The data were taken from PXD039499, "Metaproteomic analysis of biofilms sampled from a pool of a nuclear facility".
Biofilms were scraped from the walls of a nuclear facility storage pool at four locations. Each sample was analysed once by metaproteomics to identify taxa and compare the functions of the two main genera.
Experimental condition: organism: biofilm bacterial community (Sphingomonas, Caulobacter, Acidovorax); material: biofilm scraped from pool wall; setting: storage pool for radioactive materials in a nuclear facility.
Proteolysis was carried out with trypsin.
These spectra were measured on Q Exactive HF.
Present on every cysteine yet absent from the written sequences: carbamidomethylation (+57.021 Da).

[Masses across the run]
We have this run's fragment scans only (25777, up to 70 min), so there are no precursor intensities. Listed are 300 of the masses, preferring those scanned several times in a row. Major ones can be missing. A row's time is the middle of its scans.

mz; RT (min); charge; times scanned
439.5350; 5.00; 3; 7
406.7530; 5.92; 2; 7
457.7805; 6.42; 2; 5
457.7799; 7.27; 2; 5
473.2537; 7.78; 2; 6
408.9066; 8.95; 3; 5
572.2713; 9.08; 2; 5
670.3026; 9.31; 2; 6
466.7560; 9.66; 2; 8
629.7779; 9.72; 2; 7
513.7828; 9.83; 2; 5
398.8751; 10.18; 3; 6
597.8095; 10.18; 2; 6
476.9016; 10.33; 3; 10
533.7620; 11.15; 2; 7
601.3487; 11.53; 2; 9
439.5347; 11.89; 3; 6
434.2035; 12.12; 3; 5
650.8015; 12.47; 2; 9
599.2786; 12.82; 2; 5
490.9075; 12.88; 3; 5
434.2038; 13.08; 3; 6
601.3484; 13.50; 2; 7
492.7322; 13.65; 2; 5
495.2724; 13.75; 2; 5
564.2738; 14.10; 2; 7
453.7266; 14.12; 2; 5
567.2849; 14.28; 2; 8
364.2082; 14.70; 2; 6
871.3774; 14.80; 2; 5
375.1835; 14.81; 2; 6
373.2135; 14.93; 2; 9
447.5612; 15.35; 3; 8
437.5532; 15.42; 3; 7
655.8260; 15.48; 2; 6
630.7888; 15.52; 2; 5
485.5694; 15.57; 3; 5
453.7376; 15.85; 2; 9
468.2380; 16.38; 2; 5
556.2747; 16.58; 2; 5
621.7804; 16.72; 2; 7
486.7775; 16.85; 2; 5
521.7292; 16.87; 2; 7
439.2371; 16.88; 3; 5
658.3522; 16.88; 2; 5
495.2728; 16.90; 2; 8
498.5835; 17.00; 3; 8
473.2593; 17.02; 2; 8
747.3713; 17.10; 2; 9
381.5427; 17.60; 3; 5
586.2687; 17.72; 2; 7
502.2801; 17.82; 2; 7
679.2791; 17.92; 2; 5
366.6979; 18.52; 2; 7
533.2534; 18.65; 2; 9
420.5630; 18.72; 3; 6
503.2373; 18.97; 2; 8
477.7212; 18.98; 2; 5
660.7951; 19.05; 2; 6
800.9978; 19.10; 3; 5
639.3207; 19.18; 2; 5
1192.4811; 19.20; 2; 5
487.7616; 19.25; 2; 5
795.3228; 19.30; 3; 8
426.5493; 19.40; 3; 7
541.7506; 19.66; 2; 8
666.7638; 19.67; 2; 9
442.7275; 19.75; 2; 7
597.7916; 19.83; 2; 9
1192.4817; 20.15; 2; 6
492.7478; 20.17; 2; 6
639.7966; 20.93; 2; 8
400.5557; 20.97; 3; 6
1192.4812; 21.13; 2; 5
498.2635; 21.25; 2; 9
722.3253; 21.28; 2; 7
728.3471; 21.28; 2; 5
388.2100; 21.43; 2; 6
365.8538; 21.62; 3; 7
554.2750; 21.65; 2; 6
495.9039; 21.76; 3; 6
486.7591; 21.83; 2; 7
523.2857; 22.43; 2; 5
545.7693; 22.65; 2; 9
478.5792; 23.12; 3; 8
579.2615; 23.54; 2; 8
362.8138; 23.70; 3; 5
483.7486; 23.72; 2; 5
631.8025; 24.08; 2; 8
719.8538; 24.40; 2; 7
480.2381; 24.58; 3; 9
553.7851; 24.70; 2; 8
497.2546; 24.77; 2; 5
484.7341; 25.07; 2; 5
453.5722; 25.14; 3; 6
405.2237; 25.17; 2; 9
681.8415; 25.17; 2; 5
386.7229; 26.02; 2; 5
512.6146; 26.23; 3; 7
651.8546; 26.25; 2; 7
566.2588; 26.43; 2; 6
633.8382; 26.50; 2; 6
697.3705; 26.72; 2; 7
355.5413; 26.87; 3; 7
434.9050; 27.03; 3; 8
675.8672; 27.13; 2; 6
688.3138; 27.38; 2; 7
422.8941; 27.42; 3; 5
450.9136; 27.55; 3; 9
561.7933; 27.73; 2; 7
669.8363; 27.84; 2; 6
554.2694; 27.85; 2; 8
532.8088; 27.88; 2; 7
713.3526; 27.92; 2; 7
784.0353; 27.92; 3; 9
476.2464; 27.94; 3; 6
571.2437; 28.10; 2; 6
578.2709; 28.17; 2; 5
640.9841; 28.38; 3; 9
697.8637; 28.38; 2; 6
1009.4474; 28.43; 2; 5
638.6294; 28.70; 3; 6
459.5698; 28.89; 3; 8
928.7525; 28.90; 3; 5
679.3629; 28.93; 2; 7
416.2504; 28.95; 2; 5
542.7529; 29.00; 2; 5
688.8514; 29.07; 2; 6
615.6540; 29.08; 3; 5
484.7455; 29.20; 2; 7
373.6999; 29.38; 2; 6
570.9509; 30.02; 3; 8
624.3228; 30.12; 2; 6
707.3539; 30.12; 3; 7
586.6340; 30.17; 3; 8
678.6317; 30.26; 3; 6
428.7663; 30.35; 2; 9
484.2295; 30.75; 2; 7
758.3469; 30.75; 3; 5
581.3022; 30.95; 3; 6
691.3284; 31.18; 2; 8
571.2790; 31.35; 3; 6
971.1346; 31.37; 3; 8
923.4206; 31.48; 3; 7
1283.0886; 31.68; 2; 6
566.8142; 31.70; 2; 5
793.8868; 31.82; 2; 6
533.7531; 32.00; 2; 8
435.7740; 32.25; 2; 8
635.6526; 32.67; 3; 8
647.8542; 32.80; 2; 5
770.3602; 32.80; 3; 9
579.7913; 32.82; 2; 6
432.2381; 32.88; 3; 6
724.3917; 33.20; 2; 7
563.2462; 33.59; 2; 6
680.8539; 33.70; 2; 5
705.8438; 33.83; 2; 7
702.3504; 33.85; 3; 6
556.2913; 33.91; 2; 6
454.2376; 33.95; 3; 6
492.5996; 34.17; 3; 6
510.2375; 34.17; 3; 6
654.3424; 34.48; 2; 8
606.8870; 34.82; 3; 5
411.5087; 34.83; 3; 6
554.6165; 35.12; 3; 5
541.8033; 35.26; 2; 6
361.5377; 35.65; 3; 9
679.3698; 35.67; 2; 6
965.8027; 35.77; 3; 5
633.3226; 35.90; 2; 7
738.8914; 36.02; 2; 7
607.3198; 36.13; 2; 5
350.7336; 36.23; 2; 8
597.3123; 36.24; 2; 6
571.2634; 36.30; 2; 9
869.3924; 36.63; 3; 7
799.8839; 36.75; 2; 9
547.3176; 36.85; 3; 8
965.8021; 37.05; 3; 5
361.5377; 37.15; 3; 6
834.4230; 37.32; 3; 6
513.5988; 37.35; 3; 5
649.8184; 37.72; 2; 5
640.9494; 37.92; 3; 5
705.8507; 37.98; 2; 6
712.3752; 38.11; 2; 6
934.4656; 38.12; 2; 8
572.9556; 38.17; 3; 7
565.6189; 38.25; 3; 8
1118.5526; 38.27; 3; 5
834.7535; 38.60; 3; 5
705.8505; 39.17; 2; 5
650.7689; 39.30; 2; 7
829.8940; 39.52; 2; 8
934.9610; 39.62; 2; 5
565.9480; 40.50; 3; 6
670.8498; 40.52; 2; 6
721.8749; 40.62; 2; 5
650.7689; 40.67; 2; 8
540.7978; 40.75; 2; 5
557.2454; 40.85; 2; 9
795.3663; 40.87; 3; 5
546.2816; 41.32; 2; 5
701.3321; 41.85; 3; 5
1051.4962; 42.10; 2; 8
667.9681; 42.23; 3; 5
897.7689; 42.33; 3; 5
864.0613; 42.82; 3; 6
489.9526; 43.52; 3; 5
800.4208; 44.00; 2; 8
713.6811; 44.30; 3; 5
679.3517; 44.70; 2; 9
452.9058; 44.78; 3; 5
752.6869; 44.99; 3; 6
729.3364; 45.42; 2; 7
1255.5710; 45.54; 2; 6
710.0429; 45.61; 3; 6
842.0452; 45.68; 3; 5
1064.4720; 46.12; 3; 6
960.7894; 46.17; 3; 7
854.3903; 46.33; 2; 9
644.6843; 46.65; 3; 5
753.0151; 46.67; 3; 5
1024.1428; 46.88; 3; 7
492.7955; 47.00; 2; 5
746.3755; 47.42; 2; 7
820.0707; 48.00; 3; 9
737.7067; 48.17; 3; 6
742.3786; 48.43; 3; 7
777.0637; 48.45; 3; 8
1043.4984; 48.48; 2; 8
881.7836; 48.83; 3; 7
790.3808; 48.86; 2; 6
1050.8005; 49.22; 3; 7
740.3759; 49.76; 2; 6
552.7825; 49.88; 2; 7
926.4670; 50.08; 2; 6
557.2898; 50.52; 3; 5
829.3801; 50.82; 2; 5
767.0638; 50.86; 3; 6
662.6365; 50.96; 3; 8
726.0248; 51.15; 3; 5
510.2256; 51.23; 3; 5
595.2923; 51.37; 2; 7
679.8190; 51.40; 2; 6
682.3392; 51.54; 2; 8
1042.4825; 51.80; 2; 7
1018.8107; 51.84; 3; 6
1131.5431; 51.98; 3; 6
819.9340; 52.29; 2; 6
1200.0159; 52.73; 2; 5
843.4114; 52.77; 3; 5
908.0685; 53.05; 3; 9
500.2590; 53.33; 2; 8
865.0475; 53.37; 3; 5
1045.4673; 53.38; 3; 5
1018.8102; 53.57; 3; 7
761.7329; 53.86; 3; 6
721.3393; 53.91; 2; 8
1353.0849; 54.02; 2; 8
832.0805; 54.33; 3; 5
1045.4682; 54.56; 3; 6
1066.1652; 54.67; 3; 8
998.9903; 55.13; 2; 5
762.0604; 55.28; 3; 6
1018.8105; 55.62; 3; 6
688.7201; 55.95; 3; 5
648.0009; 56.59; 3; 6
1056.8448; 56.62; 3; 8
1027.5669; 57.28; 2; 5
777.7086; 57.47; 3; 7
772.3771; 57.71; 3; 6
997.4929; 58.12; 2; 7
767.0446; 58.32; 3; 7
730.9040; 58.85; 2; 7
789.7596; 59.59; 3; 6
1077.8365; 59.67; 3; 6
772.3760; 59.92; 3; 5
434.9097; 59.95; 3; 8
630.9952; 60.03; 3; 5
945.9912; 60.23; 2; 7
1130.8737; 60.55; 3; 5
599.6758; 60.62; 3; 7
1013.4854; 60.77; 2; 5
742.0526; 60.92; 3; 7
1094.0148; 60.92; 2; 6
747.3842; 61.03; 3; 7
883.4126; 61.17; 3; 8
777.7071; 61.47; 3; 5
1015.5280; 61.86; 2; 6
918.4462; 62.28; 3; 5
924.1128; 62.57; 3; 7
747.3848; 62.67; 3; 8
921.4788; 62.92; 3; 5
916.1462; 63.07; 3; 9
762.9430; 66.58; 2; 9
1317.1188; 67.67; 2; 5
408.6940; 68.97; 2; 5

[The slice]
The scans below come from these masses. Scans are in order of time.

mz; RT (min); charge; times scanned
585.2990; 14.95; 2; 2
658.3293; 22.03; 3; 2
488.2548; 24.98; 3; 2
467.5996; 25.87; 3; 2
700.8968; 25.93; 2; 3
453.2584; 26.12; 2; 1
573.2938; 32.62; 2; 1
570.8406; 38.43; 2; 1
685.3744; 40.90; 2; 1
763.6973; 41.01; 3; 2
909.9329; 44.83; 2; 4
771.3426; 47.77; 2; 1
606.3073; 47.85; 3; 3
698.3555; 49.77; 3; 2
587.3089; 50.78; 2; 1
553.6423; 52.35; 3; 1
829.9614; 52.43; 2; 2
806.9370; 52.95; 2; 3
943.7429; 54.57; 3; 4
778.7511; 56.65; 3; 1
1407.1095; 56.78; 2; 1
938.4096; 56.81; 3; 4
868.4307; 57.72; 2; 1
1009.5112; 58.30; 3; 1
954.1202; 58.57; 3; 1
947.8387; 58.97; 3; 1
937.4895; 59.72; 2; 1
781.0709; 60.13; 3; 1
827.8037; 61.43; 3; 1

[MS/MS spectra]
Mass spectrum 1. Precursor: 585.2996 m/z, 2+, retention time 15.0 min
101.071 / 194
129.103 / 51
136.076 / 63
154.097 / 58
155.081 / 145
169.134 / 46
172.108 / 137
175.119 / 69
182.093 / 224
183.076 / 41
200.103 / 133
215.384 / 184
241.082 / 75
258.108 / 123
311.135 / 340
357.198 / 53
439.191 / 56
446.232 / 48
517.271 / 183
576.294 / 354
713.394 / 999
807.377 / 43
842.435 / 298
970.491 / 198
Ranked matches:
1. QAQEPVAEAAR (confidence 0.99)
Fragment ions:
- 101.071: a(1)
- 172.108: a(2)
- 175.119: y(1)
- 182.093: b(2)-H2O
- 183.076: b(2)-NH3
- 200.103: b(2)
- 258.108: internal QE
- 311.135: b(3)-NH3
- 357.198: y(7)²⁺
- 439.191: b(4)-H2O
- 446.232: y(4)
- 517.271: y(5)
- 576.294: precursor-H2O²⁺
- 713.394: y(7)
- 842.435: y(8)
- 970.491: y(9)

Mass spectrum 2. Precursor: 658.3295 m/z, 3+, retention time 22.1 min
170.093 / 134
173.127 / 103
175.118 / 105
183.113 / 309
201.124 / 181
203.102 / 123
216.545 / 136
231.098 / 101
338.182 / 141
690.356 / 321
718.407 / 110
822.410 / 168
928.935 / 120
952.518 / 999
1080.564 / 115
Ranked matches:
1. VTETYGNQQPHTTVIER (confidence 0.90)
Fragment ions:
- 173.127: a(2)
- 175.118: y(1)
- 183.113: b(2)-H2O
- 201.124: b(2)
- 203.102: internal TT
- 231.098: internal TE
- 690.356: y(12)²⁺
- 718.407: y(6)
- 822.410: y(14)²⁺
- 928.935: y(16)-NH3²⁺
- 952.518: y(8)
- 1080.564: y(9)

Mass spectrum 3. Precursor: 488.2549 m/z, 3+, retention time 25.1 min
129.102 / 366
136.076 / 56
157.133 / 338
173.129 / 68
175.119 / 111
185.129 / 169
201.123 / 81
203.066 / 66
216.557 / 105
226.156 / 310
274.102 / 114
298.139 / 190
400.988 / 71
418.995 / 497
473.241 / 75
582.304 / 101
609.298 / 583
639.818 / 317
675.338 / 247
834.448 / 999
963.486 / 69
Ranked matches:
1. IADSLEPKPYSSR (confidence 0.99)
Fragment ions:
- 136.076: immonium Y
- 157.133: a(2)
- 173.129: internal SL-CO
- 175.119: y(1)
- 185.129: b(2)
- 201.123: internal SL
- 203.066: internal DS
- 226.156: internal PK
- 274.102: internal ADS
- 473.241: y(8)-H2O²⁺
- 582.304: y(10)²⁺
- 609.298: y(5)
- 639.818: y(11)²⁺
- 675.338: y(12)²⁺
- 834.448: y(7)
- 963.486: y(8)

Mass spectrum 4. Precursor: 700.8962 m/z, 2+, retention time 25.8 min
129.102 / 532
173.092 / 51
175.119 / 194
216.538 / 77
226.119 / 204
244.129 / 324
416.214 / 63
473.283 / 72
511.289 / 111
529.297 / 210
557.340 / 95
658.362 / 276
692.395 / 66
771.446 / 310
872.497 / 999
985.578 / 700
Ranked matches:
1. ATDKLTLNAQAVR (confidence 0.99)
Fragment ions:
- 173.092: b(2)
- 175.119: y(1)
- 244.129: internal DK
- 416.214: b(4)
- 473.283: y(4)
- 511.289: b(5)-H2O
- 529.297: b(5)
- 557.340: y(10)²⁺
- 658.362: y(6)
- 771.446: y(7)
- 872.497: y(8)
- 985.578: y(9)

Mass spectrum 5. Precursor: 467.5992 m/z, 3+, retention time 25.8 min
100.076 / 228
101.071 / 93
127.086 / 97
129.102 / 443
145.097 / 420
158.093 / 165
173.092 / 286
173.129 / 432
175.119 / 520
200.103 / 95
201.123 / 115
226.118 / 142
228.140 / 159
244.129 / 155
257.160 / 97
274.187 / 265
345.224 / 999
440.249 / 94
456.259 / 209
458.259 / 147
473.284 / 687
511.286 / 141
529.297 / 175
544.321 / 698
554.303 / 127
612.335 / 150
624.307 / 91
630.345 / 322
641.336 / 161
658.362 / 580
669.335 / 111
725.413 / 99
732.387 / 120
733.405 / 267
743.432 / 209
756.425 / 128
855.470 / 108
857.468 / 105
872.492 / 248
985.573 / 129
The same neutral mass as scan 4, in a different charge state and at about the same time. Recurring here: that scan's b(2), b(5), y(1), y(4), y(6), y(8) and y(9).
Ranked matches:
1. ATDKLTLNAQAVR (confidence 0.99)
Fragment ions:
- 101.071: immonium Q
- 145.097: a(2)
- 158.093: y(1)-NH3
- 173.092: b(2)
- 175.119: y(1)
- 200.103: internal AQ
- 244.129: internal DK
- 257.160: y(2)-NH3
- 274.187: y(2)
- 345.224: y(3)
- 456.259: y(4)-NH3
- 458.259: internal TDKL
- 473.284: y(4)
- 511.286: b(5)-H2O
- 529.297: b(5)
- 544.321: y(5)
- 612.335: b(6)-H2O
- 630.345: b(6)
- 641.336: y(6)-NH3
- 658.362: y(6)
- 725.413: b(7)-H2O
- 743.432: b(7)
- 855.470: y(8)-NH3
- 857.468: b(8)
- 872.492: y(8)
- 985.573: y(9)

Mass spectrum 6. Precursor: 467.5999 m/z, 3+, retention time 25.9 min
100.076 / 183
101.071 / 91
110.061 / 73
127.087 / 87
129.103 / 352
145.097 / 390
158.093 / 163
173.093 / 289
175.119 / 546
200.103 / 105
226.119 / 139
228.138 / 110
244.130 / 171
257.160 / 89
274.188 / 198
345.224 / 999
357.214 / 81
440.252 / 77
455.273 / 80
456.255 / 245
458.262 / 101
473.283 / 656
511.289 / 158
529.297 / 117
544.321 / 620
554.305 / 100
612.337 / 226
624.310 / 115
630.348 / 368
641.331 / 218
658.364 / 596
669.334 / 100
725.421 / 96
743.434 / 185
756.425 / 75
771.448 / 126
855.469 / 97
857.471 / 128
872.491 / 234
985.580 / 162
Same neutral mass as scan 4, at another charge and at about the same time. Recurring here: that scan's b(2), b(5), y(1), y(4), y(6), y(7), y(8) and y(9).
Ranked matches:
1. ATDKLTLNAQAVR (confidence 0.99)
Fragment ions:
- 101.071: immonium Q
- 145.097: a(2)
- 158.093: y(1)-NH3
- 173.093: b(2)
- 175.119: y(1)
- 200.103: internal AQ
- 244.130: internal DK
- 257.160: y(2)-NH3
- 274.188: y(2)
- 345.224: y(3)
- 357.214: internal DKL
- 455.273: y(4)-H2O
- 456.255: y(4)-NH3
- 458.262: internal TDKL
- 473.283: y(4)
- 511.289: b(5)-H2O
- 529.297: b(5)
- 544.321: y(5)
- 612.337: b(6)-H2O
- 630.348: b(6)
- 641.331: y(6)-NH3
- 658.364: y(6)
- 725.421: b(7)-H2O
- 743.434: b(7)
- 771.448: y(7)
- 855.469: y(8)-NH3
- 857.471: b(8)
- 872.491: y(8)
- 985.580: y(9)

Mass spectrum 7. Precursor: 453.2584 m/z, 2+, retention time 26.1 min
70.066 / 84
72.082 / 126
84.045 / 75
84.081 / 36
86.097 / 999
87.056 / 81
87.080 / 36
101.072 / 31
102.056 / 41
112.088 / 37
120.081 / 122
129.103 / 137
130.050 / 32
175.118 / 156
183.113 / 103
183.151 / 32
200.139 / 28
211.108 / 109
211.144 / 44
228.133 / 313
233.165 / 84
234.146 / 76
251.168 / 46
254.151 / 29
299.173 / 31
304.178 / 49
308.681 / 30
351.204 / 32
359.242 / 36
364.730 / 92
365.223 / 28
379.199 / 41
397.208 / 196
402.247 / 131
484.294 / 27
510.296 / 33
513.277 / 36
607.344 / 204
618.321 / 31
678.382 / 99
Ranked matches:
1. LNAPIYSK (confidence 0.99)
Fragment ions:
- 70.066: immonium P
- 84.081: immonium K-NH3
- 86.097: immonium L/I
- 87.056: immonium N
- 129.103: y(1)-H2O
- 183.151: internal PI-CO
- 200.139: a(2)
- 211.108: b(2)-NH3
- 211.144: internal PI
- 228.133: b(2)
- 234.146: y(2)
- 299.173: b(3)
- 304.178: y(5)²⁺
- 379.199: b(4)-NH3
- 397.208: y(3)
- 510.296: y(4)
- 607.344: y(5)
- 678.382: y(6)

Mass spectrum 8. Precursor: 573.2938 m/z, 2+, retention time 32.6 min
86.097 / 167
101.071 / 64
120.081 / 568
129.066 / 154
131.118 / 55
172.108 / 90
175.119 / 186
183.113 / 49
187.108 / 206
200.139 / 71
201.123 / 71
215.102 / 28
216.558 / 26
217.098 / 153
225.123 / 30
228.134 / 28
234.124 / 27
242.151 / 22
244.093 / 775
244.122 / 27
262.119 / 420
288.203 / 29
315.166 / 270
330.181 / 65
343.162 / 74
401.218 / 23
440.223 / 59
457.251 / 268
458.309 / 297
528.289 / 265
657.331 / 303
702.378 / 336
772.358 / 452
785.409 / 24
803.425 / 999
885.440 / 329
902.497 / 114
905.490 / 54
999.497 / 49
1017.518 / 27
Ranked matches:
1. AGDVTEDGLIR (confidence 0.99)
Fragment ions:
- 86.097: immonium L/I
- 101.071: a(2)
- 129.066: b(2)
- 175.119: y(1)
- 183.113: internal VT-H2O
- 187.108: internal DV-CO
- 201.123: internal VT
- 215.102: internal DV
- 244.093: b(3)
- 288.203: y(2)
- 315.166: a(4)
- 343.162: b(4)
- 458.309: y(4)
- 702.378: y(6)
- 785.409: y(7)-H2O
- 803.425: y(7)
- 902.497: y(8)
- 1017.518: y(9)
Probable second peptide in the scan: FNLDEAPNAR, 2+, precursor 573.78. Ions: b(2) 262.119, y(4) 457.251, y(5) 528.289, y(6) 657.331, y(7) 772.358, y(8) 885.440

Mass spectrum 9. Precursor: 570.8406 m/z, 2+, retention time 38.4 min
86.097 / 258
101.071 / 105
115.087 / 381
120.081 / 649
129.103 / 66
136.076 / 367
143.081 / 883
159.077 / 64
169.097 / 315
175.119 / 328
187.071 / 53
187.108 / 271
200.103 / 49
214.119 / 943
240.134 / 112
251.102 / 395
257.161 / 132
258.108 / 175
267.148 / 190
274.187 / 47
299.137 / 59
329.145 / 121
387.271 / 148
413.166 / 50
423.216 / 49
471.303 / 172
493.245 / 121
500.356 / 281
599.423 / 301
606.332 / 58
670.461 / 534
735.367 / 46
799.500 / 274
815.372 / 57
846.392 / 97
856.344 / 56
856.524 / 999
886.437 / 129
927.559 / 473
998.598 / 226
Ranked matches:
1. AAAAGEAVILVR (confidence 0.99)
Fragment ions:
- 86.097: immonium L/I
- 115.087: a(2)
- 143.081: b(2)
- 159.077: internal GE-CO
- 175.119: y(1)
- 187.071: internal GE
- 200.103: internal AAG
- 214.119: b(3)
- 257.161: y(2)-NH3
- 258.108: internal AGE
- 267.148: b(4)-H2O
- 274.187: y(2)
- 329.145: internal AAGE
- 387.271: y(3)
- 500.356: y(4)
- 599.423: y(5)
- 670.461: y(6)
- 799.500: y(7)
- 856.524: y(8)
- 927.559: y(9)
- 998.598: y(10)

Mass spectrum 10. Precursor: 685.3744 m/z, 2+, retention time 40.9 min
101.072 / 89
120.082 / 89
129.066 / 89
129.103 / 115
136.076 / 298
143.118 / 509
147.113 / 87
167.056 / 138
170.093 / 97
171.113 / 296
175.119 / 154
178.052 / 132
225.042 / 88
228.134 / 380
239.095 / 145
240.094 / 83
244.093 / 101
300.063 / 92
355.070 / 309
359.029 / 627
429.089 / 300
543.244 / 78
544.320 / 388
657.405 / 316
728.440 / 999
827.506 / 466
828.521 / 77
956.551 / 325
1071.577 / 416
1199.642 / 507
Ranked matches:
1. AVGADEVAIAQAVR (confidence 0.99)
Fragment ions:
- 101.072: immonium Q
- 129.066: internal GA
- 143.118: a(2)
- 171.113: b(2)
- 175.119: y(1)
- 228.134: b(3)
- 244.093: internal GAD
- 543.244: b(6)
- 544.320: y(5)
- 657.405: y(6)
- 728.440: y(7)
- 827.506: y(8)
- 956.551: y(9)
- 1071.577: y(10)
- 1199.642: y(12)

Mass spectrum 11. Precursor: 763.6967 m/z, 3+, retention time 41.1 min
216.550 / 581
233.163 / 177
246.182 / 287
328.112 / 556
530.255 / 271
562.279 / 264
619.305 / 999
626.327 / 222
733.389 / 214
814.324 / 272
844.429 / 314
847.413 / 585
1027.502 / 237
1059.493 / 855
Ranked matches:
1. VIFHEFAGGSANPDDIGGSGDVK (confidence 0.90)
Fragment ions:
- 246.182: y(2)
- 328.112: internal PDD
- 530.255: y(11)²⁺
- 562.279: y(6)
- 619.305: y(7)
- 626.327: b(5)
- 844.429: b(7)
- 847.413: y(9)
- 1027.502: b(10)-H2O
- 1059.493: y(11)

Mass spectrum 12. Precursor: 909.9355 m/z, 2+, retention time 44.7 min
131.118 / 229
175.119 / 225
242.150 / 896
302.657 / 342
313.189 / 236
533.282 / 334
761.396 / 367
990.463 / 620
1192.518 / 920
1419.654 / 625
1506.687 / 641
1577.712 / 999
Ranked matches:
1. IQASGGLSDNDIDQMVR (confidence 0.99)
Fragment ions:
- 175.119: y(1)
- 242.150: b(2)
- 313.189: b(3)
- 533.282: y(4)
- 761.396: y(6)
- 990.463: y(8)
- 1192.518: y(10)
- 1419.654: y(13)
- 1506.687: y(14)
- 1577.712: y(15)

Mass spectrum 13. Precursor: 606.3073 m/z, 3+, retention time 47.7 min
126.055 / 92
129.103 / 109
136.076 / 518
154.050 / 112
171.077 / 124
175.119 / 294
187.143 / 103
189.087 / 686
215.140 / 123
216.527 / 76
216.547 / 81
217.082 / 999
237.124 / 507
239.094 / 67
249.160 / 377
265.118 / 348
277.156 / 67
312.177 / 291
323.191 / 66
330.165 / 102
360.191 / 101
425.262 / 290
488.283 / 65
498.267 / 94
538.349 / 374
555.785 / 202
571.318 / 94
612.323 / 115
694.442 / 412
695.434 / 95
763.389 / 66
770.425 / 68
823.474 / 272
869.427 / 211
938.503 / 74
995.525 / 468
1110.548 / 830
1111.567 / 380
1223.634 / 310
Ranked matches:
1. SELTYIDGDEGVLLHR (confidence 0.99)
Fragment ions:
- 136.076: immonium Y
- 175.119: y(1)
- 187.143: internal LT-CO
- 189.087: a(2)
- 215.140: internal LT
- 217.082: b(2)
- 237.124: internal TY-CO
- 249.160: internal YI-CO
- 265.118: internal TY
- 277.156: internal YI
- 312.177: y(2)
- 330.165: b(3)
- 425.262: y(3)
- 498.267: y(9)²⁺
- 538.349: y(4)
- 555.785: y(10)²⁺
- 612.323: y(11)²⁺
- 694.442: y(6)
- 823.474: y(7)
- 938.503: y(8)
- 995.525: y(9)
- 1110.548: y(10)
- 1223.634: y(11)

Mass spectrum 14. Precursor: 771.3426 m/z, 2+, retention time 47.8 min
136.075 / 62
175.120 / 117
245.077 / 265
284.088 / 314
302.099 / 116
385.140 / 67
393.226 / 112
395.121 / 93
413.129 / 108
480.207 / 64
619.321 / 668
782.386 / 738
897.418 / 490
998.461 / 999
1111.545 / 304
Ranked matches:
1. EGDELTDYPEAFR (confidence 0.99)
Fragment ions:
- 136.075: immonium Y
- 175.120: y(1)
- 245.077: internal DE
- 284.088: b(3)-H2O
- 302.099: b(3)
- 393.226: y(3)
- 413.129: b(4)-H2O
- 619.321: y(5)
- 782.386: y(6)
- 897.418: y(7)
- 998.461: y(8)
- 1111.545: y(9)

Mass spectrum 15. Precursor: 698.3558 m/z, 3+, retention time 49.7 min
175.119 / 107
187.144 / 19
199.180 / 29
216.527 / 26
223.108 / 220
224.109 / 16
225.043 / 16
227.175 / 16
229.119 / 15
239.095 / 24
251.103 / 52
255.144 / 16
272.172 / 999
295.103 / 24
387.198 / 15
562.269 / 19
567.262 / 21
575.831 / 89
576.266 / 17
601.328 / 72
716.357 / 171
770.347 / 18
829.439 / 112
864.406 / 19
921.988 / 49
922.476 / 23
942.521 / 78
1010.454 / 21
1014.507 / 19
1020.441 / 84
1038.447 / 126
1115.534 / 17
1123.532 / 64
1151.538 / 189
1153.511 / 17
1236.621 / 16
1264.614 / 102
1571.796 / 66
Ranked matches:
1. SYSGDRPSSTILLDTLDPR (confidence 0.99)
Fragment ions:
- 175.119: y(1)
- 199.180: internal IL-CO
- 223.108: a(2)
- 224.109: a(2) 13C
- 227.175: internal IL
- 229.119: internal LD
- 251.103: b(2)
- 255.144: y(2)-NH3
- 272.172: y(2)
- 387.198: y(3)
- 567.262: b(11)-H2O²⁺
- 576.266: b(11)²⁺
- 601.328: y(5)
- 716.357: y(6)
- 829.439: y(7)
- 921.988: y(17)²⁺
- 942.521: y(8)
- 1010.454: a(10)
- 1020.441: b(10)-H2O
- 1038.447: b(10)
- 1123.532: a(11)
- 1151.538: b(11)
- 1236.621: a(12)
- 1264.614: b(12)

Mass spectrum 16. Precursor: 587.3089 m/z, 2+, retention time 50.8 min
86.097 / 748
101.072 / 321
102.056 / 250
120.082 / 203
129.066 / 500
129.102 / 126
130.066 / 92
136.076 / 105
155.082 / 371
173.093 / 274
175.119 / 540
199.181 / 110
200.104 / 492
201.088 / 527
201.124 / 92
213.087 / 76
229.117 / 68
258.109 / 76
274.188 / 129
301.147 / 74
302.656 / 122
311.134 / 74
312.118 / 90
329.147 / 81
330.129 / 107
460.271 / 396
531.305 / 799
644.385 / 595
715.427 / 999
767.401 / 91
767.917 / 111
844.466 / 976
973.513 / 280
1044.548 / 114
Ranked matches:
1. GAAEEALAWVR with an M+1 precursor (confidence 0.99)
Fragment ions:
- 86.097: immonium L/I
- 101.072: a(2)
- 102.056: immonium E
- 129.066: b(2)
- 173.093: internal AE-CO
- 175.119: y(1)
- 200.104: b(3)
- 201.088: internal AE
- 274.188: y(2)
- 311.134: b(4)-H2O
- 312.118: internal AEE-H2O
- 329.147: b(4)
- 330.129: internal AEE
- 460.271: y(3)
- 531.305: y(4)
- 644.385: y(5)
- 715.427: y(6)
- 844.466: y(7)
- 973.513: y(8)
- 1044.548: y(9)

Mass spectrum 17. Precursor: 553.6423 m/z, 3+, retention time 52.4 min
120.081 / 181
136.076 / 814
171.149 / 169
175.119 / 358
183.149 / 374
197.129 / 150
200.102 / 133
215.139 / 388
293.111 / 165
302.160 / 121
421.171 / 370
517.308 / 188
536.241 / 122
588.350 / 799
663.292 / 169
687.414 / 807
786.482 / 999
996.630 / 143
Ranked matches:
1. EIYEQPIVVAQTLR (confidence 0.90)
Fragment ions:
- 136.076: immonium Y
- 175.119: y(1)
- 200.102: internal AQ
- 215.139: a(2)
- 293.111: internal YE
- 421.171: internal YEQ
- 517.308: y(4)
- 588.350: y(5)
- 663.292: b(5)
- 687.414: y(6)
- 786.482: y(7)

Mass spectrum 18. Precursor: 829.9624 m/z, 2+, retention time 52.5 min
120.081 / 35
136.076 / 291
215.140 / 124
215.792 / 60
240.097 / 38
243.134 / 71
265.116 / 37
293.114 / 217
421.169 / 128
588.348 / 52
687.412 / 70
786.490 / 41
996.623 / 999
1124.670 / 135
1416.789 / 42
Same neutral mass as scan 17, in a different charge state and at about the same time. The peaks in common include scan 17's y(5), y(6) and y(7).
Ranked matches:
1. EIYEQPIVVAQTLR (confidence 0.90)
Fragment ions:
- 136.076: immonium Y
- 215.140: a(2)
- 243.134: b(2)
- 293.114: internal YE
- 588.348: y(5)
- 687.412: y(6)
- 786.490: y(7)
- 996.623: y(9)
- 1124.670: y(10)
- 1416.789: y(12)

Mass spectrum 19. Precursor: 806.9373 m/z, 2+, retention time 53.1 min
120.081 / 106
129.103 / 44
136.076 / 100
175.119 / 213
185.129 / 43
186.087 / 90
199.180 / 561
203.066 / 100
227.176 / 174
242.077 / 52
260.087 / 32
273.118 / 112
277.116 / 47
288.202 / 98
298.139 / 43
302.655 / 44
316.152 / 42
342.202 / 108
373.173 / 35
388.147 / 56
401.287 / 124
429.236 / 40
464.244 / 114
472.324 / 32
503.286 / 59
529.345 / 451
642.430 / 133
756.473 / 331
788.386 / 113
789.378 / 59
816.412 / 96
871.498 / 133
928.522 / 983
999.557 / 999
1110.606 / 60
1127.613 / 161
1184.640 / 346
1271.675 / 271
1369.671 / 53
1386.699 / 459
Ranked matches:
1. LLDSGQAGDNIGALIR (confidence 0.99)
Fragment ions:
- 175.119: y(1)
- 185.129: internal AL
- 186.087: internal GQ
- 199.180: a(2)
- 203.066: internal DS
- 227.176: b(2)
- 242.077: internal DSG-H2O
- 260.087: internal DSG
- 273.118: internal SGQ
- 288.202: y(2)
- 298.139: internal LDS-H2O
- 316.152: internal LDS
- 342.202: b(3)
- 373.173: internal LDSG
- 388.147: internal DSGQ
- 401.287: y(3)
- 429.236: b(4)
- 472.324: y(4)
- 529.345: y(5)
- 642.430: y(6)
- 756.473: y(7)
- 871.498: y(8)
- 928.522: y(9)
- 999.557: y(10)
- 1127.613: y(11)
- 1184.640: y(12)
- 1271.675: y(13)
- 1369.671: y(14)-NH3
- 1386.699: y(14)

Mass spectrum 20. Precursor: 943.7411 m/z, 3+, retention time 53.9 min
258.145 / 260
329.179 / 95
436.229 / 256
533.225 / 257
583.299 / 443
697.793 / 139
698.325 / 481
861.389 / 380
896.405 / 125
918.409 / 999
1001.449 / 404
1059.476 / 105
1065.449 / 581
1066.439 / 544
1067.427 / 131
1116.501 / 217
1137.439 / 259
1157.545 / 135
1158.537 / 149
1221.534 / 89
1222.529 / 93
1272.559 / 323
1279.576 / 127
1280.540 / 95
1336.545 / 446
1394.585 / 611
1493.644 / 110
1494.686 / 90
Ranked matches:
1. TGVATVDHDYGYDVDGVM(ox)GYDFGGFR (confidence 0.99)
Fragment ions:
- 258.145: b(3)
- 329.179: b(4)
- 436.229: y(4)
- 533.225: y(9)²⁺
- 583.299: y(5)
- 697.793: b(13)²⁺
- 698.325: y(6)
- 861.389: y(7)
- 896.405: b(9)
- 918.409: y(8)
- 1001.449: y(9)-CH4SO
- 1059.476: b(10)
- 1065.449: y(9)
- 1066.439: b(20)²⁺
- 1116.501: b(11)
- 1221.534: y(11)
- 1222.529: y(11) 13C
- 1272.559: y(12)-CH4SO
- 1279.576: b(12)
- 1336.545: y(12)
- 1394.585: b(13)
- 1493.644: b(14)

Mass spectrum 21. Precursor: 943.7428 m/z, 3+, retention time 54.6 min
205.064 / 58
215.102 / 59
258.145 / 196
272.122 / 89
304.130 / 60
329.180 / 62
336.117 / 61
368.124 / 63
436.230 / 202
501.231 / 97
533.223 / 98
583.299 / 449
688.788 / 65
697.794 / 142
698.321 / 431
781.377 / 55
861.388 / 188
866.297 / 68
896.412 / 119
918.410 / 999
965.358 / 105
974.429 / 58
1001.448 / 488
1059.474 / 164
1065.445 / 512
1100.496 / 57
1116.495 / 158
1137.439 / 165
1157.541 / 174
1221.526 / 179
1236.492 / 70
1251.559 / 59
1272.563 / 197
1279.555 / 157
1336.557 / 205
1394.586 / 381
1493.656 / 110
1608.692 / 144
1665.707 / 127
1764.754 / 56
The same precursor as scan 20. Shared peaks include that scan's y(5), y(6), y(7), y(8), y(9), y(9)²⁺, y(11) and y(12).
Ranked matches:
1. TGVATVDHDYGYDVDGVM(ox)GYDFGGFR (confidence 0.99)
Fragment ions:
- 205.064: internal M(ox)G
- 215.102: internal VD
- 258.145: b(3)
- 272.122: internal VDG
- 304.130: internal GVM(ox)
- 329.180: b(4)
- 336.117: internal DYG
- 368.124: internal M(ox)GY
- 436.230: y(4)
- 533.223: y(9)²⁺
- 583.299: y(5)
- 688.788: b(13)-H2O²⁺
- 697.794: b(13)²⁺
- 698.321: y(6)
- 781.377: b(8)
- 861.388: y(7)
- 896.412: b(9)
- 918.410: y(8)
- 1001.448: y(9)-CH4SO
- 1059.474: b(10)
- 1065.445: y(9)
- 1116.495: b(11)
- 1157.541: y(11)-CH4SO
- 1221.526: y(11)
- 1251.559: a(12)
- 1272.563: y(12)-CH4SO
- 1279.555: b(12)
- 1336.557: y(12)
- 1394.586: b(13)
- 1493.656: b(14)
- 1608.692: b(15)
- 1665.707: b(16)
- 1764.754: b(17)

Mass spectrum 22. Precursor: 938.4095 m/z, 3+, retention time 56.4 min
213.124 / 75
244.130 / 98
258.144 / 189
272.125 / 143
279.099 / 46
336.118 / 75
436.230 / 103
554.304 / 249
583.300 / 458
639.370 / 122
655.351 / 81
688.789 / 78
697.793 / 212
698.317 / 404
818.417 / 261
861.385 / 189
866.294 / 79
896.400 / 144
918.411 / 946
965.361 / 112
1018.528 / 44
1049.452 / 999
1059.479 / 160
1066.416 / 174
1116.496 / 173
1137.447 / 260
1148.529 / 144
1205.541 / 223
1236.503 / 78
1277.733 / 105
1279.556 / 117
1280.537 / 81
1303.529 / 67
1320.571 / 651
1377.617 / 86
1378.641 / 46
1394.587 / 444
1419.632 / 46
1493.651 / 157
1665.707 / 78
Against scan 20, this peptide measures about 15.99 Da lighter. Shared peaks include that scan's b(13), b(13)²⁺, b(14), y(4), y(5), y(6), y(7) and y(8). Moved by the same mass: scan 20's y(9) to 1049.452, y(11) to 1205.541, y(12) to 1320.571.
Ranked matches:
1. TGVATVDHDYGYDVDGVMGYDFGGFR (confidence 0.99)
Fragment ions:
- 258.144: b(3)
- 272.125: internal VDG
- 279.099: internal DY
- 336.118: internal DYG
- 436.230: y(4)
- 583.300: y(5)
- 688.789: b(13)-H2O²⁺
- 697.793: b(13)²⁺
- 698.317: y(6)
- 861.385: y(7)
- 896.400: b(9)
- 918.411: y(8)
- 1049.452: y(9)
- 1059.479: b(10)
- 1116.496: b(11)
- 1148.529: y(10)
- 1205.541: y(11)
- 1279.556: b(12)
- 1303.529: y(12)-NH3
- 1320.571: y(12)
- 1394.587: b(13)
- 1419.632: y(13)
- 1493.651: b(14)
- 1665.707: b(16)

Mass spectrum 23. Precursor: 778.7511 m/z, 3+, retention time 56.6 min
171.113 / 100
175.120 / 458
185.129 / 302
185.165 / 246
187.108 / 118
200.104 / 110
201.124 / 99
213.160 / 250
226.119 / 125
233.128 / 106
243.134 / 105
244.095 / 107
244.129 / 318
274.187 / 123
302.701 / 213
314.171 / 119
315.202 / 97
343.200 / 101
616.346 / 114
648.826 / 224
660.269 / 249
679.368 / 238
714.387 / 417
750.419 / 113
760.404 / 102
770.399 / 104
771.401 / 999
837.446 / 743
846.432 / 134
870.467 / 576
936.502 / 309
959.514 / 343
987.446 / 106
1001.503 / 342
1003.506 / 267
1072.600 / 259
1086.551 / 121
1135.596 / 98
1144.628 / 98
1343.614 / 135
Ranked matches:
1. SVGVIGAGQMGAGIAQVSAAAGYAVK with an M+1 precursor (confidence 0.90)
Fragment ions:
- 187.108: b(2)
- 200.104: internal AAG
- 226.119: b(3)-H2O
- 244.129: b(3)
- 315.202: a(4)
- 343.200: b(4)
- 616.346: y(13)-NH3²⁺
- 679.368: y(7)
- 750.419: y(8)
- 837.446: y(9)
- 936.502: y(10)
- 1135.596: y(12)

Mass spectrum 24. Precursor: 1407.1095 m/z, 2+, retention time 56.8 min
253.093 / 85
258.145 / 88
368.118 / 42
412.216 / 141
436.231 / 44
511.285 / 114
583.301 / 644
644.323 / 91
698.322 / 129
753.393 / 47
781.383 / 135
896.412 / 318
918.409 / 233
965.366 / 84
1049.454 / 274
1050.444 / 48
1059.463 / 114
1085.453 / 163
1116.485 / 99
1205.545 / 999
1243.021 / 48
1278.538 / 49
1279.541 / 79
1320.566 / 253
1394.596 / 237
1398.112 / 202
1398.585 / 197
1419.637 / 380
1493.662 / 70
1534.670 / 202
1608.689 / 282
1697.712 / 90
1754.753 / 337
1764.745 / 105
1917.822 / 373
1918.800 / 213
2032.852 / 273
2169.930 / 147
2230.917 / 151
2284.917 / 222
Same neutral mass as scan 22, in a different charge state and at about the same time. The peaks in common include that scan's y(4), y(5), y(6), y(8), y(9), y(11), y(12) and y(13).
Ranked matches:
1. TGVATVDHDYGYDVDGVMGYDFGGFR (confidence 0.99)
Fragment ions:
- 253.093: internal DH
- 258.145: b(3)
- 368.118: internal DHD
- 412.216: b(5)-H2O
- 436.231: y(4)
- 511.285: b(6)-H2O
- 583.301: y(5)
- 644.323: b(7)
- 698.322: y(6)
- 753.393: a(8)
- 781.383: b(8)
- 896.412: b(9)
- 918.409: y(8)
- 1049.454: y(9)
- 1059.463: b(10)
- 1085.453: y(19)²⁺
- 1116.485: b(11)
- 1205.545: y(11)
- 1243.021: y(22)²⁺
- 1278.538: y(23)²⁺
- 1279.541: b(12)
- 1320.566: y(12)
- 1394.596: b(13)
- 1398.112: precursor-H2O²⁺
- 1398.585: precursor-NH3²⁺
- 1419.637: y(13)
- 1493.662: b(14)
- 1534.670: y(14)
- 1608.689: b(15)
- 1697.712: y(15)
- 1754.753: y(16)
- 1764.745: b(17)
- 1917.822: y(17)
- 2032.852: y(18)
- 2169.930: y(19)
- 2230.917: b(21)
- 2284.917: y(20)

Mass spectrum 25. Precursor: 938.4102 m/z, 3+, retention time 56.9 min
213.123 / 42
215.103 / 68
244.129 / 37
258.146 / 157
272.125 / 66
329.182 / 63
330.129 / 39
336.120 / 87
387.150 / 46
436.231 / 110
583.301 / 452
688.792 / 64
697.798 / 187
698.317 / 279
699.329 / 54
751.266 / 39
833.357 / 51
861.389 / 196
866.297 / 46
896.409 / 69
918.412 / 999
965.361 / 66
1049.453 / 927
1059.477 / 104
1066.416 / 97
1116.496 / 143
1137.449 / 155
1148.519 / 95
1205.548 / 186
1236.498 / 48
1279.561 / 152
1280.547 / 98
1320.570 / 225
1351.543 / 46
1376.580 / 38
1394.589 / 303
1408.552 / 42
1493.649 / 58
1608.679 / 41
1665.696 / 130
The same precursor as scan 22. Recurring here: scan 22's y(4), y(5), y(7), y(8), y(9), y(10), y(11) and y(12).
Ranked matches:
1. TGVATVDHDYGYDVDGVMGYDFGGFR (confidence 0.99)
Fragment ions:
- 215.103: internal VD
- 258.146: b(3)
- 272.125: internal VDG
- 329.182: b(4)
- 330.129: internal DVD
- 336.120: internal DYG
- 387.150: internal DVDG
- 436.231: y(4)
- 583.301: y(5)
- 688.792: b(13)-H2O²⁺
- 697.798: b(13)²⁺
- 833.357: b(16)²⁺
- 861.389: y(7)
- 896.409: b(9)
- 918.412: y(8)
- 1049.453: y(9)
- 1059.477: b(10)
- 1116.496: b(11)
- 1148.519: y(10)
- 1205.548: y(11)
- 1279.561: b(12)
- 1320.570: y(12)
- 1376.580: b(13)-H2O
- 1394.589: b(13)
- 1493.649: b(14)
- 1608.679: b(15)
- 1665.696: b(16)

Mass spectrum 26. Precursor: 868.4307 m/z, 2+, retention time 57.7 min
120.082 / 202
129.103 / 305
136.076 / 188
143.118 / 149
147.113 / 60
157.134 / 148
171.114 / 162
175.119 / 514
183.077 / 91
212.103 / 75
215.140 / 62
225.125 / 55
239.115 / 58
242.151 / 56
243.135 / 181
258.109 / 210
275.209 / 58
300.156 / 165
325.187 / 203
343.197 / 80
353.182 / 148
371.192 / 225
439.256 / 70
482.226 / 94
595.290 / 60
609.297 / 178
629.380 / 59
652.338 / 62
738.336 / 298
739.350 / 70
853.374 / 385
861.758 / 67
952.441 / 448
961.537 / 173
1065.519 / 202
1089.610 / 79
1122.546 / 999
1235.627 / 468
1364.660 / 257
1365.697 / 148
Ranked matches:
1. EAGLELGLVDEATFDR with an M+1 precursor (confidence 0.99)
Fragment ions:
- 120.082: immonium F
- 143.118: internal GL-CO
- 171.114: internal GL
- 175.119: y(1)
- 183.077: b(2)-H2O
- 215.140: internal LE-CO
- 225.125: internal LE-H2O
- 242.151: internal AGL
- 243.135: internal LE
- 258.109: b(3)
- 300.156: internal GLE
- 343.197: a(4)
- 353.182: b(4)-H2O
- 371.192: b(4)
- 482.226: b(5)-H2O
- 609.297: y(5)
- 652.338: b(7)-H2O
- 738.336: y(6)
- 853.374: y(7)
- 952.441: y(8)
- 1065.519: y(9)
- 1122.546: y(10)
- 1235.627: y(11)
- 1364.660: y(12)

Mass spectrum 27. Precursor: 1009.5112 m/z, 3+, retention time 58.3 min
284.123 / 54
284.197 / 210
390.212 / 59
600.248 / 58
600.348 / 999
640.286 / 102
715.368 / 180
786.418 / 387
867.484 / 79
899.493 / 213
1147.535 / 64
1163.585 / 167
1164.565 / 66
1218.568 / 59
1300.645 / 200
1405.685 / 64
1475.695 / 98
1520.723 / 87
Ranked matches:
1. GLLIAQDGVPLNEADGYGDTQIADPLNTR (confidence 0.90)
Fragment ions:
- 284.123: internal ADP
- 284.197: b(3)
- 390.212: y(3)
- 600.348: y(5)
- 715.368: y(6)
- 786.418: y(7)
- 867.484: b(9)
- 899.493: y(8)
- 1300.645: y(12)
- 1520.723: y(14)

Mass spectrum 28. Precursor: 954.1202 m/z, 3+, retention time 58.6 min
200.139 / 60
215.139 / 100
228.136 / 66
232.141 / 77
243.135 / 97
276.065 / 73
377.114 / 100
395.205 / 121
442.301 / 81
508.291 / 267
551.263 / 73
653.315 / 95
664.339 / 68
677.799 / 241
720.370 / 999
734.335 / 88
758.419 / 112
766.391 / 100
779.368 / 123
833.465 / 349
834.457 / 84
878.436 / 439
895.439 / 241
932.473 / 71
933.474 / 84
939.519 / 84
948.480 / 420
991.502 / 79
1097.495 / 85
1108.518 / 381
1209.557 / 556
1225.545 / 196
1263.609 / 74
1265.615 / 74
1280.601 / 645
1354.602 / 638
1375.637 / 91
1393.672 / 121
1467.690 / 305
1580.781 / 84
Ranked matches:
1. ELCHLLEDSGAEIIATCDIPDIYGR (confidence 0.98)
Fragment ions:
- 215.139: a(2)
- 232.141: y(2)
- 243.135: b(2)
- 276.065: internal CD
- 377.114: internal TCD
- 395.205: y(3)
- 508.291: y(4)
- 653.315: b(5)
- 677.799: b(12)²⁺
- 720.370: y(6)
- 734.335: b(13)²⁺
- 766.391: b(6)
- 833.465: y(7)
- 895.439: b(7)
- 948.480: y(8)
- 1097.495: b(9)
- 1108.518: y(9)
- 1209.557: y(10)
- 1225.545: b(11)
- 1280.601: y(11)
- 1354.602: b(12)
- 1393.672: y(12)
- 1467.690: b(13)
- 1580.781: b(14)

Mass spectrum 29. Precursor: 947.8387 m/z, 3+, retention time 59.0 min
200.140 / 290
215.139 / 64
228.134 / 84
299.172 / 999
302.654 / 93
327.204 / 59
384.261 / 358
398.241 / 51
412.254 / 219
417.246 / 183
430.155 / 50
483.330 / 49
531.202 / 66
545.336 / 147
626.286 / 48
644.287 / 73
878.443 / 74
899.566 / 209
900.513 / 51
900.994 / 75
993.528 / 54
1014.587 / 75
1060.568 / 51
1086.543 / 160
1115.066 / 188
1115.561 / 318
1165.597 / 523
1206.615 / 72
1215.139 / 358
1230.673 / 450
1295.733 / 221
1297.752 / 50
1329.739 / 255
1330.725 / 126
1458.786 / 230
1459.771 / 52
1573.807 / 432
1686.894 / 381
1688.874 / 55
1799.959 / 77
Ranked matches:
1. LANIVTGGEADIIDEVSEDQLLKLER with an M+1 precursor (confidence 0.99)
Fragment ions:
- 200.140: internal NI-CO
- 228.134: internal NI
- 299.172: b(3)
- 327.204: internal NIV
- 384.261: a(4)
- 398.241: internal ANIV
- 412.254: b(4)
- 417.246: y(3)
- 483.330: internal QLLK
- 545.336: y(4)
- 899.566: y(7)
- 993.528: y(17)²⁺
- 1014.587: y(8)
- 1086.543: y(19)²⁺
- 1115.066: y(20)²⁺
- 1115.561: y(20)²⁺ 13C
- 1165.597: y(21)²⁺
- 1206.615: y(22)-NH3²⁺
- 1215.139: y(22)²⁺
- 1230.673: y(10)
- 1329.739: y(11)
- 1458.786: y(12)
- 1573.807: y(13)
- 1686.894: y(14)
- 1799.959: y(15)

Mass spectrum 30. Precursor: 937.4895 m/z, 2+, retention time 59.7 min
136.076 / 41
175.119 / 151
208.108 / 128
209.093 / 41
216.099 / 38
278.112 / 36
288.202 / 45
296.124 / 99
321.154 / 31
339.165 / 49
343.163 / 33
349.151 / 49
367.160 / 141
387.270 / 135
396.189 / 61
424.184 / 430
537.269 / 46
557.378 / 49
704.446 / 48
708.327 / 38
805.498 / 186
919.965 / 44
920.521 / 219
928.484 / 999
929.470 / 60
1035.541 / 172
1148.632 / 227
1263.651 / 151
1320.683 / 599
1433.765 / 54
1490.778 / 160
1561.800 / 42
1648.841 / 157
Ranked matches:
1. QPSAGLGDLDDTFAVVLR (confidence 0.99)
Fragment ions:
- 175.119: y(1)
- 208.108: b(2)-H2O
- 209.093: b(2)-NH3
- 216.099: internal SAG
- 288.202: y(2)
- 296.124: b(3)-NH3
- 343.163: internal GLGD
- 367.160: b(4)-NH3
- 387.270: y(3)
- 424.184: b(5)-NH3
- 537.269: b(6)-NH3
- 557.378: y(5)
- 704.446: y(6)
- 708.327: b(8)-H2O
- 805.498: y(7)
- 920.521: y(8)
- 928.484: precursor-H2O²⁺
- 1035.541: y(9)
- 1148.632: y(10)
- 1263.651: y(11)
- 1320.683: y(12)
- 1433.765: y(13)
- 1490.778: y(14)
- 1561.800: y(15)
- 1648.841: y(16)

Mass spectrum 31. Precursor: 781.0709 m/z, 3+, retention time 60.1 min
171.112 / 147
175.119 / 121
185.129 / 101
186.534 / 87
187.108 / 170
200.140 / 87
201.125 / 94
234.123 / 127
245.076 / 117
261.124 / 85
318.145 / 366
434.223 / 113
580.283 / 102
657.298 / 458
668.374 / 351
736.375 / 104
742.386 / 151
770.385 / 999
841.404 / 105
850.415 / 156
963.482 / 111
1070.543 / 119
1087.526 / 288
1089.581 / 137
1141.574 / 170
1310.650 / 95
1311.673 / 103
Ranked matches:
1. HGDSLFLPYGIADSSIGFAFVK (confidence 0.90)
Fragment ions:
- 171.112: internal GI
- 185.129: internal IA
- 261.124: internal PY
- 318.145: internal PYG
- 434.223: b(8)²⁺
- 657.298: b(6)
- 668.374: y(6)
- 742.386: a(7)
- 770.385: b(7)
- 1070.543: y(10)
- 1087.526: b(10)
- 1141.574: y(11)
- 1311.673: y(13)

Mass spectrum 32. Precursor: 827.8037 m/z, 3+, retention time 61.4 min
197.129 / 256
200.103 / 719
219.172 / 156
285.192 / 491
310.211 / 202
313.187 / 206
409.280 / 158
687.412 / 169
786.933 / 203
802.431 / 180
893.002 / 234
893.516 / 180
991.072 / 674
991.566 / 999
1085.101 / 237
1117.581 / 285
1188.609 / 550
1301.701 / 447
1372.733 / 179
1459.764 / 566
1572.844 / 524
Ranked matches:
1. AAGISTPVLVLSALATVDDRVDGLK (confidence 0.99)
Fragment ions:
- 197.129: internal PV
- 200.103: b(3)
- 285.192: a(4)
- 310.211: internal PVL
- 313.187: b(4)
- 409.280: internal PVLV
- 687.412: y(6)
- 786.933: y(15)²⁺
- 802.431: y(7)
- 893.002: y(17)²⁺
- 991.072: y(19)²⁺
- 991.566: y(19)²⁺ 13C
- 1085.101: y(21)²⁺
- 1117.581: y(10)
- 1188.609: y(11)
- 1301.701: y(12)
- 1372.733: y(13)
- 1459.764: y(14)
- 1572.844: y(15)

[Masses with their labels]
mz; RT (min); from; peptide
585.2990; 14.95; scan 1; QAQEPVAEAAR
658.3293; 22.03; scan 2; VTETYGNQQPHTTVIER
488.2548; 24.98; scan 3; IADSLEPKPYSSR
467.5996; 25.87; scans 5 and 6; ATDKLTLNAQAVR
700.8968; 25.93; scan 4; ATDKLTLNAQAVR
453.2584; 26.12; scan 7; LNAPIYSK
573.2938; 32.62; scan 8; AGDVTEDGLIR
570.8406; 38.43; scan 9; AAAAGEAVILVR
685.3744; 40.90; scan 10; AVGADEVAIAQAVR
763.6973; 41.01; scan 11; VIFHEFAGGSANPDDIGGSGDVK
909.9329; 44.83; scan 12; IQASGGLSDNDIDQMVR
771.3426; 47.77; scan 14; EGDELTDYPEAFR
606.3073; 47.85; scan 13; SELTYIDGDEGVLLHR
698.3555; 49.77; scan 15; SYSGDRPSSTILLDTLDPR
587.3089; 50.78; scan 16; GAAEEALAWVR with an M+1 precursor
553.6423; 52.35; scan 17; EIYEQPIVVAQTLR
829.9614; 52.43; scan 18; EIYEQPIVVAQTLR
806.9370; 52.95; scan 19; LLDSGQAGDNIGALIR
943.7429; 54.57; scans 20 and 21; TGVATVDHDYGYDVDGVM(ox)GYDFGGFR
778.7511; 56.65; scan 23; SVGVIGAGQMGAGIAQVSAAAGYAVK with an M+1 precursor
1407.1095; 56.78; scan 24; TGVATVDHDYGYDVDGVMGYDFGGFR
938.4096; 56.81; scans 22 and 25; TGVATVDHDYGYDVDGVMGYDFGGFR
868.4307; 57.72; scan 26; EAGLELGLVDEATFDR with an M+1 precursor
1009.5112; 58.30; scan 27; GLLIAQDGVPLNEADGYGDTQIADPLNTR
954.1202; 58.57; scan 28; ELCHLLEDSGAEIIATCDIPDIYGR
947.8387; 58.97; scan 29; LANIVTGGEADIIDEVSEDQLLKLER with an M+1 precursor
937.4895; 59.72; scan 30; QPSAGLGDLDDTFAVVLR
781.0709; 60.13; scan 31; HGDSLFLPYGIADSSIGFAFVK
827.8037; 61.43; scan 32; AAGISTPVLVLSALATVDDRVDGLK